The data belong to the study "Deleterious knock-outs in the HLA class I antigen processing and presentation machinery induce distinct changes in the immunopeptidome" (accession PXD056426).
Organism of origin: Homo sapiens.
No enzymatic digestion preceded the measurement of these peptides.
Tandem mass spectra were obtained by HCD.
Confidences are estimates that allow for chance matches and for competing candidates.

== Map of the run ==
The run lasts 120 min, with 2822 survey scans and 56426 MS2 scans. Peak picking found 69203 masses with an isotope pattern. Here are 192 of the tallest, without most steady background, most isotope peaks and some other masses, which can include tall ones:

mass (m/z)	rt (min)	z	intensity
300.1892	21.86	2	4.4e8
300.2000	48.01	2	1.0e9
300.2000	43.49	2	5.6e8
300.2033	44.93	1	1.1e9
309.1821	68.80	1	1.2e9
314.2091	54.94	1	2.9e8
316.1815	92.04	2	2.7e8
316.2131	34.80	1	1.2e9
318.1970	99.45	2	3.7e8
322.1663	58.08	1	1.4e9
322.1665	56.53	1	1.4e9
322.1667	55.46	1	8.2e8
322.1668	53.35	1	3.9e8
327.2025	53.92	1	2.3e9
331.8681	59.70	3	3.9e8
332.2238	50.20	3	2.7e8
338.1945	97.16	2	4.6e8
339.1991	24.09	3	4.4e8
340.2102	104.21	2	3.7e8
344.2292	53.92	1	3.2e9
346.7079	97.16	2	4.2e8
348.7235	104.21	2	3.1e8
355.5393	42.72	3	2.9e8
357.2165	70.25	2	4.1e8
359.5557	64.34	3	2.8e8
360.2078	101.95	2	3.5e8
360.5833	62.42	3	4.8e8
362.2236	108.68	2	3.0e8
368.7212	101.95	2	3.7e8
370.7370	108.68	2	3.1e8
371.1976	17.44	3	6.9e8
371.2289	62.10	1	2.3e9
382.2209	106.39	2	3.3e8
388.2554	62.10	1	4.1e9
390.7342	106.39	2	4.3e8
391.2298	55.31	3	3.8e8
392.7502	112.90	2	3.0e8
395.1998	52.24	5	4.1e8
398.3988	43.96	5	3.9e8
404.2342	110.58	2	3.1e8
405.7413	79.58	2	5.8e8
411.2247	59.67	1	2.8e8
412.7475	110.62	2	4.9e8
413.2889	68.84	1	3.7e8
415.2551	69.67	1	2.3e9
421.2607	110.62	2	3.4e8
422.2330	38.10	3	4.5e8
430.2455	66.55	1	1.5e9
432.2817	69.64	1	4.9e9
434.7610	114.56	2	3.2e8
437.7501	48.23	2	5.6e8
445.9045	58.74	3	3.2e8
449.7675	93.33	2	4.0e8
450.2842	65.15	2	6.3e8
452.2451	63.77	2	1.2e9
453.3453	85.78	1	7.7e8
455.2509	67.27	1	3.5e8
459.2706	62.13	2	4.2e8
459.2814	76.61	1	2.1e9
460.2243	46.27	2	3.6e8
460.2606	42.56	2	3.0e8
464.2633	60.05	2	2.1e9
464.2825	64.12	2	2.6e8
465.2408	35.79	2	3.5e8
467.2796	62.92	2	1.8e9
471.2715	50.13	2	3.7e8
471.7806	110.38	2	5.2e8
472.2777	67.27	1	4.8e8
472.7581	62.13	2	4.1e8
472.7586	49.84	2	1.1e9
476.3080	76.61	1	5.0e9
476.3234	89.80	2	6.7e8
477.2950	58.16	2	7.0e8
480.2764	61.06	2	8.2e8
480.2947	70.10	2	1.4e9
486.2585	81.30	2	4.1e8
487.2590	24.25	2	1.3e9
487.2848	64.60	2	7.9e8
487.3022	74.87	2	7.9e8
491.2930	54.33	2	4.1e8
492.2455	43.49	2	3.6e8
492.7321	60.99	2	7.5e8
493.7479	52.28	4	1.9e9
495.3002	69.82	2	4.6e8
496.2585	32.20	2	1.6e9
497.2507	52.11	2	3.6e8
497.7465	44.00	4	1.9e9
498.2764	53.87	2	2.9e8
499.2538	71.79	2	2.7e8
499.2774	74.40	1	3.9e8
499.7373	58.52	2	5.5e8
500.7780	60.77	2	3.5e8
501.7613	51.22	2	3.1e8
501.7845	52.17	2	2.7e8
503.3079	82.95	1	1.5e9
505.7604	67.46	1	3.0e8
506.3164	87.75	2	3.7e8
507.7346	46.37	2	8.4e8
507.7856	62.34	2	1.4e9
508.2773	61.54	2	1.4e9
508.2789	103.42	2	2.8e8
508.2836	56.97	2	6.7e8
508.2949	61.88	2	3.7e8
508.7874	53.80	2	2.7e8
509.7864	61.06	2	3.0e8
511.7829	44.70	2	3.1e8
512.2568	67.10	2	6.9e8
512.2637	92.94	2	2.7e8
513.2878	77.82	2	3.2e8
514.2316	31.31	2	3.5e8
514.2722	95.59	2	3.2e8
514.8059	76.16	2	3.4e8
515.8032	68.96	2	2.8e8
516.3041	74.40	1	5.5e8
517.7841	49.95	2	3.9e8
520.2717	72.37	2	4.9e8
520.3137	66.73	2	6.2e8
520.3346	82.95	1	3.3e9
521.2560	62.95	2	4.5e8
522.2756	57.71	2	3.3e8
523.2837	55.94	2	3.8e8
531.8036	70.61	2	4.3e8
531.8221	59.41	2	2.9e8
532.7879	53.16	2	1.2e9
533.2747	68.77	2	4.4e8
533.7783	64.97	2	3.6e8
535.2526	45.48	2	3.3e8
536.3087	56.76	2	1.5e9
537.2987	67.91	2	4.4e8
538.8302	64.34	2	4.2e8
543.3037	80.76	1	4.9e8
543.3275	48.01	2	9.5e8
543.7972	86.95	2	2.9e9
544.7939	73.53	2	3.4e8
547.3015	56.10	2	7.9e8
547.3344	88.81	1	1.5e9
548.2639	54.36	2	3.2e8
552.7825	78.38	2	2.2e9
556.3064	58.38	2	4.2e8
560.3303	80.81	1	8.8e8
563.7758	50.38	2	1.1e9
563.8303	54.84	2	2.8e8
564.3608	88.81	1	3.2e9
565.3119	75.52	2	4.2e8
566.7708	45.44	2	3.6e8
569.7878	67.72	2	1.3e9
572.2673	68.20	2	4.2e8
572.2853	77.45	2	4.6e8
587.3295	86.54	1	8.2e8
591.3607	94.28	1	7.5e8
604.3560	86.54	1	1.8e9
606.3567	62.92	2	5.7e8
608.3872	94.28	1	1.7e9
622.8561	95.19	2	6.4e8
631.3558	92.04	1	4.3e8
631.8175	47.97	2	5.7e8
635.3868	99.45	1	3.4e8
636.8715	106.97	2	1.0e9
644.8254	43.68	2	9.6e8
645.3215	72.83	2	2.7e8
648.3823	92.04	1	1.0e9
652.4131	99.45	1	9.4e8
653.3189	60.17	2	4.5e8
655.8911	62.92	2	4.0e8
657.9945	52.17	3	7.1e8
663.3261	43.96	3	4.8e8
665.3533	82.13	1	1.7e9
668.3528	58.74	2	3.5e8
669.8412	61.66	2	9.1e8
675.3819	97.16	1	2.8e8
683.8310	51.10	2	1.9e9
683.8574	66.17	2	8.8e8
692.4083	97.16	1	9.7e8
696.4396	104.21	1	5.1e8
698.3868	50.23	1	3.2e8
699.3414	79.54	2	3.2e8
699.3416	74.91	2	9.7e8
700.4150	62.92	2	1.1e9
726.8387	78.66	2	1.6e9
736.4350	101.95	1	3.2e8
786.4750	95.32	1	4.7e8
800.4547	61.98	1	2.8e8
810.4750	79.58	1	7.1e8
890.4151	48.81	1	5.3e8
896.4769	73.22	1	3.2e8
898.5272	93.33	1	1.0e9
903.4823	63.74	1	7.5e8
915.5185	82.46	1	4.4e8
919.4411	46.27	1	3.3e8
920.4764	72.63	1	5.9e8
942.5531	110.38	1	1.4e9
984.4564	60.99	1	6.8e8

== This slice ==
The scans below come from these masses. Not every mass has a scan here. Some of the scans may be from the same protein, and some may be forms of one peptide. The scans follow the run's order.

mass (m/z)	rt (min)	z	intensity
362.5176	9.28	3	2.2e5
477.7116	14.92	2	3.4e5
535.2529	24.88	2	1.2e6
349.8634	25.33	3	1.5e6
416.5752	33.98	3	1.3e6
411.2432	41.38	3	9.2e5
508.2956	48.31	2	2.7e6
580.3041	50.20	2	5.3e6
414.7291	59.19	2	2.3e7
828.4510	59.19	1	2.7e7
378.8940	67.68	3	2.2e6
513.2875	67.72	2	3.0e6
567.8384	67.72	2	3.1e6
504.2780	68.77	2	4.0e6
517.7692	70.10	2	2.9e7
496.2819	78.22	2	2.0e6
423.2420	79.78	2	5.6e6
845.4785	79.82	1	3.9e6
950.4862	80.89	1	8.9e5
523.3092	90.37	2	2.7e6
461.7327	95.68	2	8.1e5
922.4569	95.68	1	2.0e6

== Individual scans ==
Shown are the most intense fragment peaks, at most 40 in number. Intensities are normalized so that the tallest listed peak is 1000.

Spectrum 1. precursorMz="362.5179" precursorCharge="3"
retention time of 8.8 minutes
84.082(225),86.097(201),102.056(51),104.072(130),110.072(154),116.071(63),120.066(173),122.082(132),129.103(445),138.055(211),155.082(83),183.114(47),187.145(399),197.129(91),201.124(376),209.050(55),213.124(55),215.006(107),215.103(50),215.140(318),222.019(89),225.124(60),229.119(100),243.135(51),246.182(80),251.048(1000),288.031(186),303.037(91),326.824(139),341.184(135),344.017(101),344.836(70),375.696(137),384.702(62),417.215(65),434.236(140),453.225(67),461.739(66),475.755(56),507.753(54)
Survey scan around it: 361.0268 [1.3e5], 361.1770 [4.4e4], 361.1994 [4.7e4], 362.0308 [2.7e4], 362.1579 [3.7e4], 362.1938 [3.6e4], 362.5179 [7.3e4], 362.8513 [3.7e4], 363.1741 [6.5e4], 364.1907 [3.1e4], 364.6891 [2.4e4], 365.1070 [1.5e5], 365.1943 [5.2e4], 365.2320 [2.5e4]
Leading candidate: unassigned

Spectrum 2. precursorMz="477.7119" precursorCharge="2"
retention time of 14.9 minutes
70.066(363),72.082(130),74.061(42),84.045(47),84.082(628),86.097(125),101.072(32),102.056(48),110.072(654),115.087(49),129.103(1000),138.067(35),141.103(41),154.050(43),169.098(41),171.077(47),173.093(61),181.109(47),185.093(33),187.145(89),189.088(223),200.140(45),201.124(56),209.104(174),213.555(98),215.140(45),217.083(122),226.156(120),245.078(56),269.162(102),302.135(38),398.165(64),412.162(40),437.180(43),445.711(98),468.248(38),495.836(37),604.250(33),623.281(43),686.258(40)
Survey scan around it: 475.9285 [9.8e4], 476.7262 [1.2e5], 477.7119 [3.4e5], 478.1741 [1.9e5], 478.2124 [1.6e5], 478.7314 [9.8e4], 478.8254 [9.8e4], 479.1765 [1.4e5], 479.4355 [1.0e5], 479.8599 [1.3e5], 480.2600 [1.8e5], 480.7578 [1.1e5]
Leading candidate: HAM[Oxidation]DGASHL
Conf.: fairly high, 90%
Not ruled out: none
Peak identities:
86.097: imm(L/I)
110.072: imm(H)
181.109: a2
209.104: b2
269.162: y2
412.162: b8²⁺
445.711: precursor-CH4SO²⁺
686.258: b7

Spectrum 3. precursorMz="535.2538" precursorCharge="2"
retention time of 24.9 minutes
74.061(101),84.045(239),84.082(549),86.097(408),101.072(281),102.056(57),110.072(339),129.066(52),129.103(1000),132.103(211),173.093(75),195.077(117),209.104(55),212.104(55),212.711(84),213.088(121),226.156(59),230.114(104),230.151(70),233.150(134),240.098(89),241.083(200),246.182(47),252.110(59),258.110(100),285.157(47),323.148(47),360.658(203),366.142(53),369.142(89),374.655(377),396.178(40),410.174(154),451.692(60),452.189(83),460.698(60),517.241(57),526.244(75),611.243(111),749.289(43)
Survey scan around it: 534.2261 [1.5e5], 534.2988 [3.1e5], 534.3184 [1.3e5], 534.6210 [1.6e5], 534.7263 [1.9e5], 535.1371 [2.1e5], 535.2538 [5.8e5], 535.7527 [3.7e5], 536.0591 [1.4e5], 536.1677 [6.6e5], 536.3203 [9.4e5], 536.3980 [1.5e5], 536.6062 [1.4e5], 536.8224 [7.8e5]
Leading candidate: QEQENHATL
Conf.: fairly high, 90%
Not ruled out: none
Peak identities:
74.061: imm(T)
84.045: imm(E-H2O)
86.097: imm(L/I)
101.072: a1
102.056: imm(E)
110.072: imm(H)
132.103: y1
173.093: int. AT
209.104: int. HA
230.114: a2
233.150: y2
240.098: b2-H2O
241.083: b2-NH3
252.110: int. NH
258.110: b2
323.148: int. NHA
369.142: b3-NH3
374.655: b6-H2O²⁺
410.174: b7-H2O²⁺
452.189: int. ENHA
460.698: b8-H2O²⁺
526.244: precursor-H2O²⁺
611.243: b5-H2O
749.289: b6-NH3

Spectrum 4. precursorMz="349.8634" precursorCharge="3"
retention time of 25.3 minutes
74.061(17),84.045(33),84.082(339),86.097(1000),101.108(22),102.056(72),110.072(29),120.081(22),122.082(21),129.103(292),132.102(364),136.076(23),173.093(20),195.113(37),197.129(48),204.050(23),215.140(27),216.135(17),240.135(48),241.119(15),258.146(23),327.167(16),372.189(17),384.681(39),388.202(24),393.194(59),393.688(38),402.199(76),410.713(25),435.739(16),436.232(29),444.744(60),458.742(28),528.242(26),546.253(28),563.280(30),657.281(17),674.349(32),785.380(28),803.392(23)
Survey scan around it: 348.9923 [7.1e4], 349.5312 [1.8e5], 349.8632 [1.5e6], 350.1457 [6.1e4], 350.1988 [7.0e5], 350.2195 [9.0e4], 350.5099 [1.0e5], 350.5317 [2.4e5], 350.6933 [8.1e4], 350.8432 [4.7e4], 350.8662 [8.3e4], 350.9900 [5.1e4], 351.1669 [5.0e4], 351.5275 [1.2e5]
Leading candidate: KENSSKEIL
Conf.: high, 99%
Not ruled out: none
Peak identities:
84.045: imm(E-H2O)
84.082: imm(K-NH3)
86.097: imm(L/I)
101.108: a1
102.056: imm(E)
132.102: y1
216.135: int. SK
240.135: b2-H2O
241.119: b2-NH3
258.146: b2
372.189: b3
393.194: b7-H2O²⁺
393.688: b7-NH3²⁺
402.199: b7²⁺
458.742: b8²⁺
528.242: b5-H2O
546.253: b5
674.349: b6
785.380: b7-H2O
803.392: b7

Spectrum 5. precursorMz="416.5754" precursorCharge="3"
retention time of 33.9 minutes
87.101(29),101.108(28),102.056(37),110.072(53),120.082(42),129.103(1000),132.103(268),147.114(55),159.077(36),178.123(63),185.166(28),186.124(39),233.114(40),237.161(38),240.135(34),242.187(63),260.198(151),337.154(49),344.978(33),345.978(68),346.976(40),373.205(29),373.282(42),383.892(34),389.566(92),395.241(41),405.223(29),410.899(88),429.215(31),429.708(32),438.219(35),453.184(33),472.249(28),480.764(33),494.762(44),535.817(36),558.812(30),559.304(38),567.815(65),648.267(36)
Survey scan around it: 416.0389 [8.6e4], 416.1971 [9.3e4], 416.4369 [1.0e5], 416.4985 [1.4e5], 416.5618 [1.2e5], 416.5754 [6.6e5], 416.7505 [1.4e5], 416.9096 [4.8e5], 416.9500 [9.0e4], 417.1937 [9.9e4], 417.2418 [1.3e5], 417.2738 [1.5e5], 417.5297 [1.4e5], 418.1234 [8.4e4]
Leading candidate: KEM[Oxidation]QDKVIKL
Conf.: fairly high, 90%
Not ruled out: none
Peak identities:
101.108: a1
102.056: imm(E)
132.103: y1
240.135: b2-H2O
242.187: y2-H2O
260.198: y2
373.282: y3
395.241: precursor-CH4SO³⁺
410.899: precursor-NH3³⁺
429.215: b7-H2O²⁺
429.708: b7-NH3²⁺
438.219: b7²⁺
494.762: b8²⁺
558.812: b9²⁺
648.267: b5

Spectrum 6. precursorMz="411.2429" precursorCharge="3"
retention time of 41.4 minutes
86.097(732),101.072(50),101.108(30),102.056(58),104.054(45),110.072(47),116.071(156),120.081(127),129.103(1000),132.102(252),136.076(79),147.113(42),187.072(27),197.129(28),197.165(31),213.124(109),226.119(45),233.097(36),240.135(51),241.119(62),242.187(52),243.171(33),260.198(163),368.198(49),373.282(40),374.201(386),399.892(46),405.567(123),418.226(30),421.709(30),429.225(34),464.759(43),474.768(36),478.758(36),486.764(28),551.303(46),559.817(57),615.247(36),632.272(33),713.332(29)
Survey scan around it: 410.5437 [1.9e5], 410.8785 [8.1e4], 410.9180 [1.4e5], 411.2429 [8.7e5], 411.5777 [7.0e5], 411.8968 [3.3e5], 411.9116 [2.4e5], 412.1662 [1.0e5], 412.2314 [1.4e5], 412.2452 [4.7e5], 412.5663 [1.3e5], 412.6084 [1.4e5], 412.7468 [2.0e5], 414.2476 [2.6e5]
Against scan 5, the neutral mass is about 16.00 Da lighter. Shared peaks include that scan's y1, y2 and y3. Moved by the same mass, divided by the ion's charge: scan 5's b5 to 632.272, b8²⁺ to 486.764.
Leading candidate: KEMQDKVIKL
Conf.: fairly high, 90%
Not ruled out: none
Peak identities:
86.097: imm(L/I)
101.072: imm(Q)
101.108: a1
102.056: imm(E)
104.054: imm(M)
132.102: y1
240.135: b2-H2O
241.119: b2-NH3
242.187: y2-H2O
243.171: y2-NH3
260.198: y2
373.282: y3
405.567: precursor-NH3³⁺
421.709: b7-NH3²⁺
486.764: b8²⁺
615.247: b5-NH3
632.272: b5

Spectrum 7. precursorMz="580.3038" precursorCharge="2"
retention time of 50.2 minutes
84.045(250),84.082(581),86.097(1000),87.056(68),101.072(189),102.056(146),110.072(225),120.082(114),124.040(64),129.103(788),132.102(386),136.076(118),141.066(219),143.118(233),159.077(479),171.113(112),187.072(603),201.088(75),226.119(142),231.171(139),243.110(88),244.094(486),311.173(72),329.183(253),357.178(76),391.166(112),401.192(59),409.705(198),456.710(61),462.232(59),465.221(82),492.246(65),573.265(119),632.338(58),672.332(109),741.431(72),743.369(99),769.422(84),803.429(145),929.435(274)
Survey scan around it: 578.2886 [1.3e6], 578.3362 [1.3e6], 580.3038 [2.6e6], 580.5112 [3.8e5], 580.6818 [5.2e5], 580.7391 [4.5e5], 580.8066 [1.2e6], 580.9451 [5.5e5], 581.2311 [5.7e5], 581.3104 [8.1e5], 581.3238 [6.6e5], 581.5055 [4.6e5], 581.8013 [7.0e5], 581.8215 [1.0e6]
Leading candidate: GEGLSDKNQVL
Conf.: high, 99%
Not ruled out: none
Peak identities:
84.045: imm(E-H2O)
84.082: imm(K-NH3)
86.097: imm(L/I)
87.056: imm(N)
101.072: imm(Q)
102.056: imm(E)
132.102: y1
143.118: int. GL-CO
159.077: a2
171.113: int. GL
187.072: b2
231.171: y2
243.110: int. NQ
244.094: b3
329.183: a4
357.178: b4
401.192: b8²⁺
456.710: b9-NH3²⁺
465.221: b9²⁺
803.429: y7
929.435: b9

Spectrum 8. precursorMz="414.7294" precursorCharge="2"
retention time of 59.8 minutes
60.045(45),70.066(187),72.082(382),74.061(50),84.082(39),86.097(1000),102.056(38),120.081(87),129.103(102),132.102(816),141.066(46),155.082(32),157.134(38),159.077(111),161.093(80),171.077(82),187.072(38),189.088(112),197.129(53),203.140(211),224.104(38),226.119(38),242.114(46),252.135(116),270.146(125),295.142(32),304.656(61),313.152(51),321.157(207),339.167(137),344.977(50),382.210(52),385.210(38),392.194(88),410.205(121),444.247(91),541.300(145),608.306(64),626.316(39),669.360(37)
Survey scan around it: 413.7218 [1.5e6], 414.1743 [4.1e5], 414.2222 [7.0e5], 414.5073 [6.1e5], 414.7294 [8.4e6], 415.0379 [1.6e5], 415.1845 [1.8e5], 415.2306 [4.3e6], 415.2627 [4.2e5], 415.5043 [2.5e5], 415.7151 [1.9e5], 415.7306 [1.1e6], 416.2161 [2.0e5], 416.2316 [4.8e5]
Leading candidate: TSVPPGSAL
Conf.: high, 99%
Not ruled out: none
Peak identities:
60.045: imm(S)
70.066: imm(P)
72.082: imm(V)
74.061: a1
86.097: imm(L/I)
132.102: y1
141.066: int. SA-H2O
155.082: int. PG
159.077: int. SA
161.093: a2
171.077: b2-H2O
189.088: b2
197.129: int. VP
203.140: y2
224.104: int. PGS-H2O
242.114: int. PGS
252.135: int. PPG
270.146: b3-H2O
313.152: int. PGSA
339.167: int. PPGS
385.210: b4
410.205: int. PPGSA
444.247: y5
541.300: y6
608.306: b7-H2O
626.316: b7

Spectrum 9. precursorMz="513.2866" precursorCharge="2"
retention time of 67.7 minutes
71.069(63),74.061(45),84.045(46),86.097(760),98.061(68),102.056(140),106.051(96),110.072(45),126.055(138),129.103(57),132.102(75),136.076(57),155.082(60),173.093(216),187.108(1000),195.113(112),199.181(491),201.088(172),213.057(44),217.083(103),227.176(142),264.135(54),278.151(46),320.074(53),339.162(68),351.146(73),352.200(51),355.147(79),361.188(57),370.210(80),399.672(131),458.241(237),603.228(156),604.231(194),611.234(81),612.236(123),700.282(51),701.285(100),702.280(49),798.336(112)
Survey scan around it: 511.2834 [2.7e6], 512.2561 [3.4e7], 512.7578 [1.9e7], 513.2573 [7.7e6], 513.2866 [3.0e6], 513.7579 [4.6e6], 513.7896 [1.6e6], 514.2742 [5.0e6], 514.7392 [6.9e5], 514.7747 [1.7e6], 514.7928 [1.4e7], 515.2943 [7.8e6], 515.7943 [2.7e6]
Leading candidate: AEATALVHTL
Conf.: fairly high, 90%
Not ruled out: none
Peak identities:
74.061: imm(T)
84.045: imm(E-H2O)
86.097: imm(L/I)
102.056: imm(E)
110.072: imm(H)
132.102: y1
173.093: a2
201.088: b2
352.200: y3-H2O
370.210: y3

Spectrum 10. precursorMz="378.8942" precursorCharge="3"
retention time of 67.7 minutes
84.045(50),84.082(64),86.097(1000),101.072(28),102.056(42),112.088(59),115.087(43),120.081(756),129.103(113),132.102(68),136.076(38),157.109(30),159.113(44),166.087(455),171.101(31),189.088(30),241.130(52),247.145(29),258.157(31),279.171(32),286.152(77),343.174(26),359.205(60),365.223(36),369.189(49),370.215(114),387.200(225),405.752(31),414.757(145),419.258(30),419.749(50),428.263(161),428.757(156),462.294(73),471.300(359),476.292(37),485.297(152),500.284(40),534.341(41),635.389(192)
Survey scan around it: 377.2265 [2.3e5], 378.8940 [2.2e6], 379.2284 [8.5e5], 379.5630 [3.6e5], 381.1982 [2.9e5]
Leading candidate: RETLTRVLF
Conf.: high, 99%
Not ruled out: none
Peak identities:
84.045: imm(E-H2O)
86.097: imm(L/I)
102.056: imm(E)
112.088: imm(R-NH3)
120.081: imm(F)
166.087: y1
258.157: a2
279.171: y2
286.152: b2
359.205: a3
369.189: b3-H2O
370.215: b6-H2O²⁺
387.200: b3
419.749: b7-H2O²⁺
428.757: b7²⁺
476.292: b8-H2O²⁺
485.297: b8²⁺
500.284: b4
534.341: y4
635.389: y5

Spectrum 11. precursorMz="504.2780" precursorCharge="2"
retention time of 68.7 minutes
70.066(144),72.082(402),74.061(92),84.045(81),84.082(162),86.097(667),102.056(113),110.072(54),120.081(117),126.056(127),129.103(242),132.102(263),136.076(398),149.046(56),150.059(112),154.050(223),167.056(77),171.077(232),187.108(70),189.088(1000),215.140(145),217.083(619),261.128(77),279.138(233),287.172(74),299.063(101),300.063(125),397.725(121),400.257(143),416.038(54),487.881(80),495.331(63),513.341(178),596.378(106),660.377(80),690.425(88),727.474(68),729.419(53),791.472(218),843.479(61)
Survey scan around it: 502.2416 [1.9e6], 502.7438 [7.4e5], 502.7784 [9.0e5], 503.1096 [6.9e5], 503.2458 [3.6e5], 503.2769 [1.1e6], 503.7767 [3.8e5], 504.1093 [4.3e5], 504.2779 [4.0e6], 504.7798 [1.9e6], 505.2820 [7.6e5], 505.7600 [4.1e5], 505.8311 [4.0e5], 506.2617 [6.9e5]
Leading candidate: SETGKLIM[Oxidation]L
Conf.: high, 99%
Not ruled out: none
Peak identities:
74.061: imm(T)
84.045: imm(E-H2O)
84.082: imm(K-NH3)
86.097: imm(L/I)
102.056: imm(E)
132.102: y1
189.088: a2
215.140: y2-CH4SO
217.083: b2
261.128: y2-H2O
279.138: y2
287.172: int. TGK
400.257: int. TGKL
690.425: y6
727.474: y7-CH4SO
729.419: b7
791.472: y7

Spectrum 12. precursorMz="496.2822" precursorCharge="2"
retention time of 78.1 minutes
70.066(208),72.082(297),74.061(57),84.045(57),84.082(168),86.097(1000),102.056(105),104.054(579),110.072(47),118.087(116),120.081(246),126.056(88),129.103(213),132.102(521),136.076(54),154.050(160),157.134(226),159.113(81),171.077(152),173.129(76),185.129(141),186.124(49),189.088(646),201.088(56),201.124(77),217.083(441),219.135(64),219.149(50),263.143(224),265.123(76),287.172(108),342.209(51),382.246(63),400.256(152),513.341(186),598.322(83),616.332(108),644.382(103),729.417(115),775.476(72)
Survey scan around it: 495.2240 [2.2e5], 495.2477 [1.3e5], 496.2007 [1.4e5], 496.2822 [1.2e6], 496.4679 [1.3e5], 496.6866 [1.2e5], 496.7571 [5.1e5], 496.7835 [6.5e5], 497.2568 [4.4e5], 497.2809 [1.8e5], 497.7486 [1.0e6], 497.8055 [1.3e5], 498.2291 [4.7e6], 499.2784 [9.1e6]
Compared with scan 11, the neutral mass is about 15.99 Da lighter. Recurring here: scan 11's b2, b7 and y1. Shifted by that mass: scan 11's y2 to 263.143, y7 to 775.476.
Leading candidate: SETGKLIML
Conf.: high, 99%
Not ruled out: none
Peak identities:
74.061: imm(T)
84.045: imm(E-H2O)
84.082: imm(K-NH3)
86.097: imm(L/I)
102.056: imm(E)
104.054: imm(M)
132.102: y1
186.124: int. GK
189.088: a2
217.083: b2
263.143: y2
287.172: int. TGK
400.256: int. TGKL
598.322: b6-H2O
616.332: b6
729.417: b7
775.476: y7

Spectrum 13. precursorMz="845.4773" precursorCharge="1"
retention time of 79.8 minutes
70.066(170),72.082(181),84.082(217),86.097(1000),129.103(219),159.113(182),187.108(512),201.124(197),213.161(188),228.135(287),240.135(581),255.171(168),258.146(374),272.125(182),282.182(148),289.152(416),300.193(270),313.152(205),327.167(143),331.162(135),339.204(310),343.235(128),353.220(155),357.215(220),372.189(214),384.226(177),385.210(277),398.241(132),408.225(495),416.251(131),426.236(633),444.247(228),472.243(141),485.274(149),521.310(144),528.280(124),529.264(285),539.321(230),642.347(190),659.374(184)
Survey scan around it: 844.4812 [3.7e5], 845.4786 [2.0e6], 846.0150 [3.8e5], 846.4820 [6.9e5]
Leading candidate: SVIGSLNGV
Conf.: high, 99%
Not ruled out: none
Peak identities:
72.082: imm(V)
86.097: imm(L/I)
159.113: a2
187.108: b2
201.124: int. SL
213.161: int. VI
228.135: int. LN
240.135: int. IGS-H2O
258.146: int. IGS
289.152: y3
300.193: b3
339.204: b4-H2O
357.215: b4
372.189: int. GSLN
384.226: y4-H2O
385.210: y4-NH3
416.251: a5
426.236: b5-H2O
444.247: b5
472.243: y5-NH3
528.280: y6-H2O
529.264: y6-NH3
539.321: b6-H2O
642.347: y7-NH3
659.374: y7

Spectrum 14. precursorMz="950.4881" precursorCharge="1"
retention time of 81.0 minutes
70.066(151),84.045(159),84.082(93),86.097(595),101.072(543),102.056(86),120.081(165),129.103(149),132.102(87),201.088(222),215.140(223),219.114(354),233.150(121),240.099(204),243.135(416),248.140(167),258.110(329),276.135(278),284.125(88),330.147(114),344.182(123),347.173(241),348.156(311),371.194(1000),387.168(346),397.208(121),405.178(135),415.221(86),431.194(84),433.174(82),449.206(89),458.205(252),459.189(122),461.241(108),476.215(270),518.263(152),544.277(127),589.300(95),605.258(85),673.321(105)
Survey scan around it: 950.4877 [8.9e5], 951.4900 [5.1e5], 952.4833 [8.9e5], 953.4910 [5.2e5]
Leading candidate: IEQFAETL
Conf.: high, 99%
Not ruled out: none
Peak identities:
84.045: imm(E-H2O)
86.097: imm(L/I)
101.072: imm(Q)
102.056: imm(E)
120.081: imm(F)
132.102: y1
215.140: a2
233.150: y2
243.135: b2
330.147: int. FAE-H2O
344.182: y3-H2O
347.173: int. QFA
348.156: int. FAE
371.194: b3
387.168: int. EQF-H2O
405.178: int. EQF
415.221: y4-H2O
449.206: int. FAET
476.215: int. EQFA
518.263: b4
589.300: b5

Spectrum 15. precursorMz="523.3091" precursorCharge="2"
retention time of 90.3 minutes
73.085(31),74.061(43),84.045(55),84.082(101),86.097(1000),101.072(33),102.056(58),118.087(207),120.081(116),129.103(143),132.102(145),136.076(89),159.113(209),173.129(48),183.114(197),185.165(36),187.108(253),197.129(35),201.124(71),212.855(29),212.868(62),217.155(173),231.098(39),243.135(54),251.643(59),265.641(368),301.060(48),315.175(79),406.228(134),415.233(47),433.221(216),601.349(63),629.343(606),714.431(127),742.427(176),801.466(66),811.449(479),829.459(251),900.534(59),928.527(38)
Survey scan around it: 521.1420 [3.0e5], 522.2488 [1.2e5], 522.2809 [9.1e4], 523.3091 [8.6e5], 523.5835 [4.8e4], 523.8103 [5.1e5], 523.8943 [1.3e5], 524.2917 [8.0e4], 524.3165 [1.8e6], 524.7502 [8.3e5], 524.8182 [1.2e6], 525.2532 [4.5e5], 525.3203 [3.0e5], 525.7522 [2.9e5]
Leading candidate: REFPVISVV
Conf.: high, 99%
Not ruled out: none
Peak identities:
84.045: imm(E-H2O)
86.097: imm(L/I)
102.056: imm(E)
118.087: y1
120.081: imm(F)
159.113: int. SV-CO
173.129: int. IS-CO
183.114: int. IS-H2O
187.108: int. SV
197.129: int. PV
201.124: int. IS
217.155: y2
265.641: b4²⁺
315.175: b5²⁺
406.228: b7-H2O²⁺
415.233: b7²⁺
433.221: b3
601.349: a5
629.343: b5
714.431: a6
742.427: b6
801.466: a7
811.449: b7-H2O
829.459: b7
900.534: a8
928.527: b8

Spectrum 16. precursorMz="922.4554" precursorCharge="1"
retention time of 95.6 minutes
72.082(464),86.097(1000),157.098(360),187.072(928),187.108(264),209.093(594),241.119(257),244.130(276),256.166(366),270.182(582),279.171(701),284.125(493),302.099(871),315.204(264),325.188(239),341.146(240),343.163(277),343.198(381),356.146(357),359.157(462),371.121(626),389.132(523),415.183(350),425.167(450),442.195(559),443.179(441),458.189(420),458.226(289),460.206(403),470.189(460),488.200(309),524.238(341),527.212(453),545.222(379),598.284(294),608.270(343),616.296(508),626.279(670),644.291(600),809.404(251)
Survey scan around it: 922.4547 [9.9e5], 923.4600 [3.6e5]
Leading candidate: GEDSVGVIF
Conf.: high, 99%
Not ruled out: none
Peak identities:
72.082: imm(V)
86.097: imm(L/I)
157.098: int. VG
187.072: b2
187.108: int. SV
244.130: int. SVG
256.166: int. VGV
270.182: int. GVI
279.171: y2
302.099: b3
343.198: int. SVGV
359.157: int. DSVG
371.121: b4-H2O
389.132: b4
460.206: a5
470.189: b5-H2O
488.200: b5
527.212: b6-H2O
545.222: b6
616.296: a7
626.279: b7-H2O
644.291: b7

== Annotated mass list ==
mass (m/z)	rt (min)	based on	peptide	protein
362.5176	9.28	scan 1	no label	-
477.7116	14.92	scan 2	HAM[Oxidation]DGASHL	GREB1
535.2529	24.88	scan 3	QEQENHATL	SHQ1
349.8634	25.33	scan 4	KENSSKEIL	KIF15
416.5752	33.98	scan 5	KEM[Oxidation]QDKVIKL	SMC2
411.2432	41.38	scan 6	KEMQDKVIKL	SMC2
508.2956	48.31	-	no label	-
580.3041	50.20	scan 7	GEGLSDKNQVL	SETD2
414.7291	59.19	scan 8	TSVPPGSAL	SETD2
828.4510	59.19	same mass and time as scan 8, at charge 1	TSVPPGSAL	SETD2
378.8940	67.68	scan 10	RETLTRVLF	ACTR10
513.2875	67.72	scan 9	AEATALVHTL	GTPBP6
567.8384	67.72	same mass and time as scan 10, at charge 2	RETLTRVLF	ACTR10
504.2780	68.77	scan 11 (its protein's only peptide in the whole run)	SETGKLIM[Oxidation]L	ZNF280C (rests on one peptide)
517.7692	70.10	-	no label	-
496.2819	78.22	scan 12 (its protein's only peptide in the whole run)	SETGKLIML	ZNF280C (rests on one peptide)
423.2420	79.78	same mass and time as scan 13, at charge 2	SVIGSLNGV	FUZ
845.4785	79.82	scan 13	SVIGSLNGV	FUZ
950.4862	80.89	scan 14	IEQFAETL	PAIP1
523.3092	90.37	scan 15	REFPVISVV	GTPBP6
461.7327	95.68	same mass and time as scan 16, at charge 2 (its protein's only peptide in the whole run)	GEDSVGVIF	PIK3CB (rests on one peptide)
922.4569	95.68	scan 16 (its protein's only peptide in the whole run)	GEDSVGVIF	PIK3CB (rests on one peptide)

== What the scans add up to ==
- Scans 7 and 8: 2 peptides of Histone-lysine N-methyltransferase SETD2 (SETD2, Q9BYW2). These scans cover residues 1436-1444 and 1726-1736 of its 2564 residues.
- Scans 9 and 15: 2 peptides of Putative GTP-binding protein 6 (GTPBP6, O43824). These scans cover residues 122-131 and 292-300 of its 516 residues.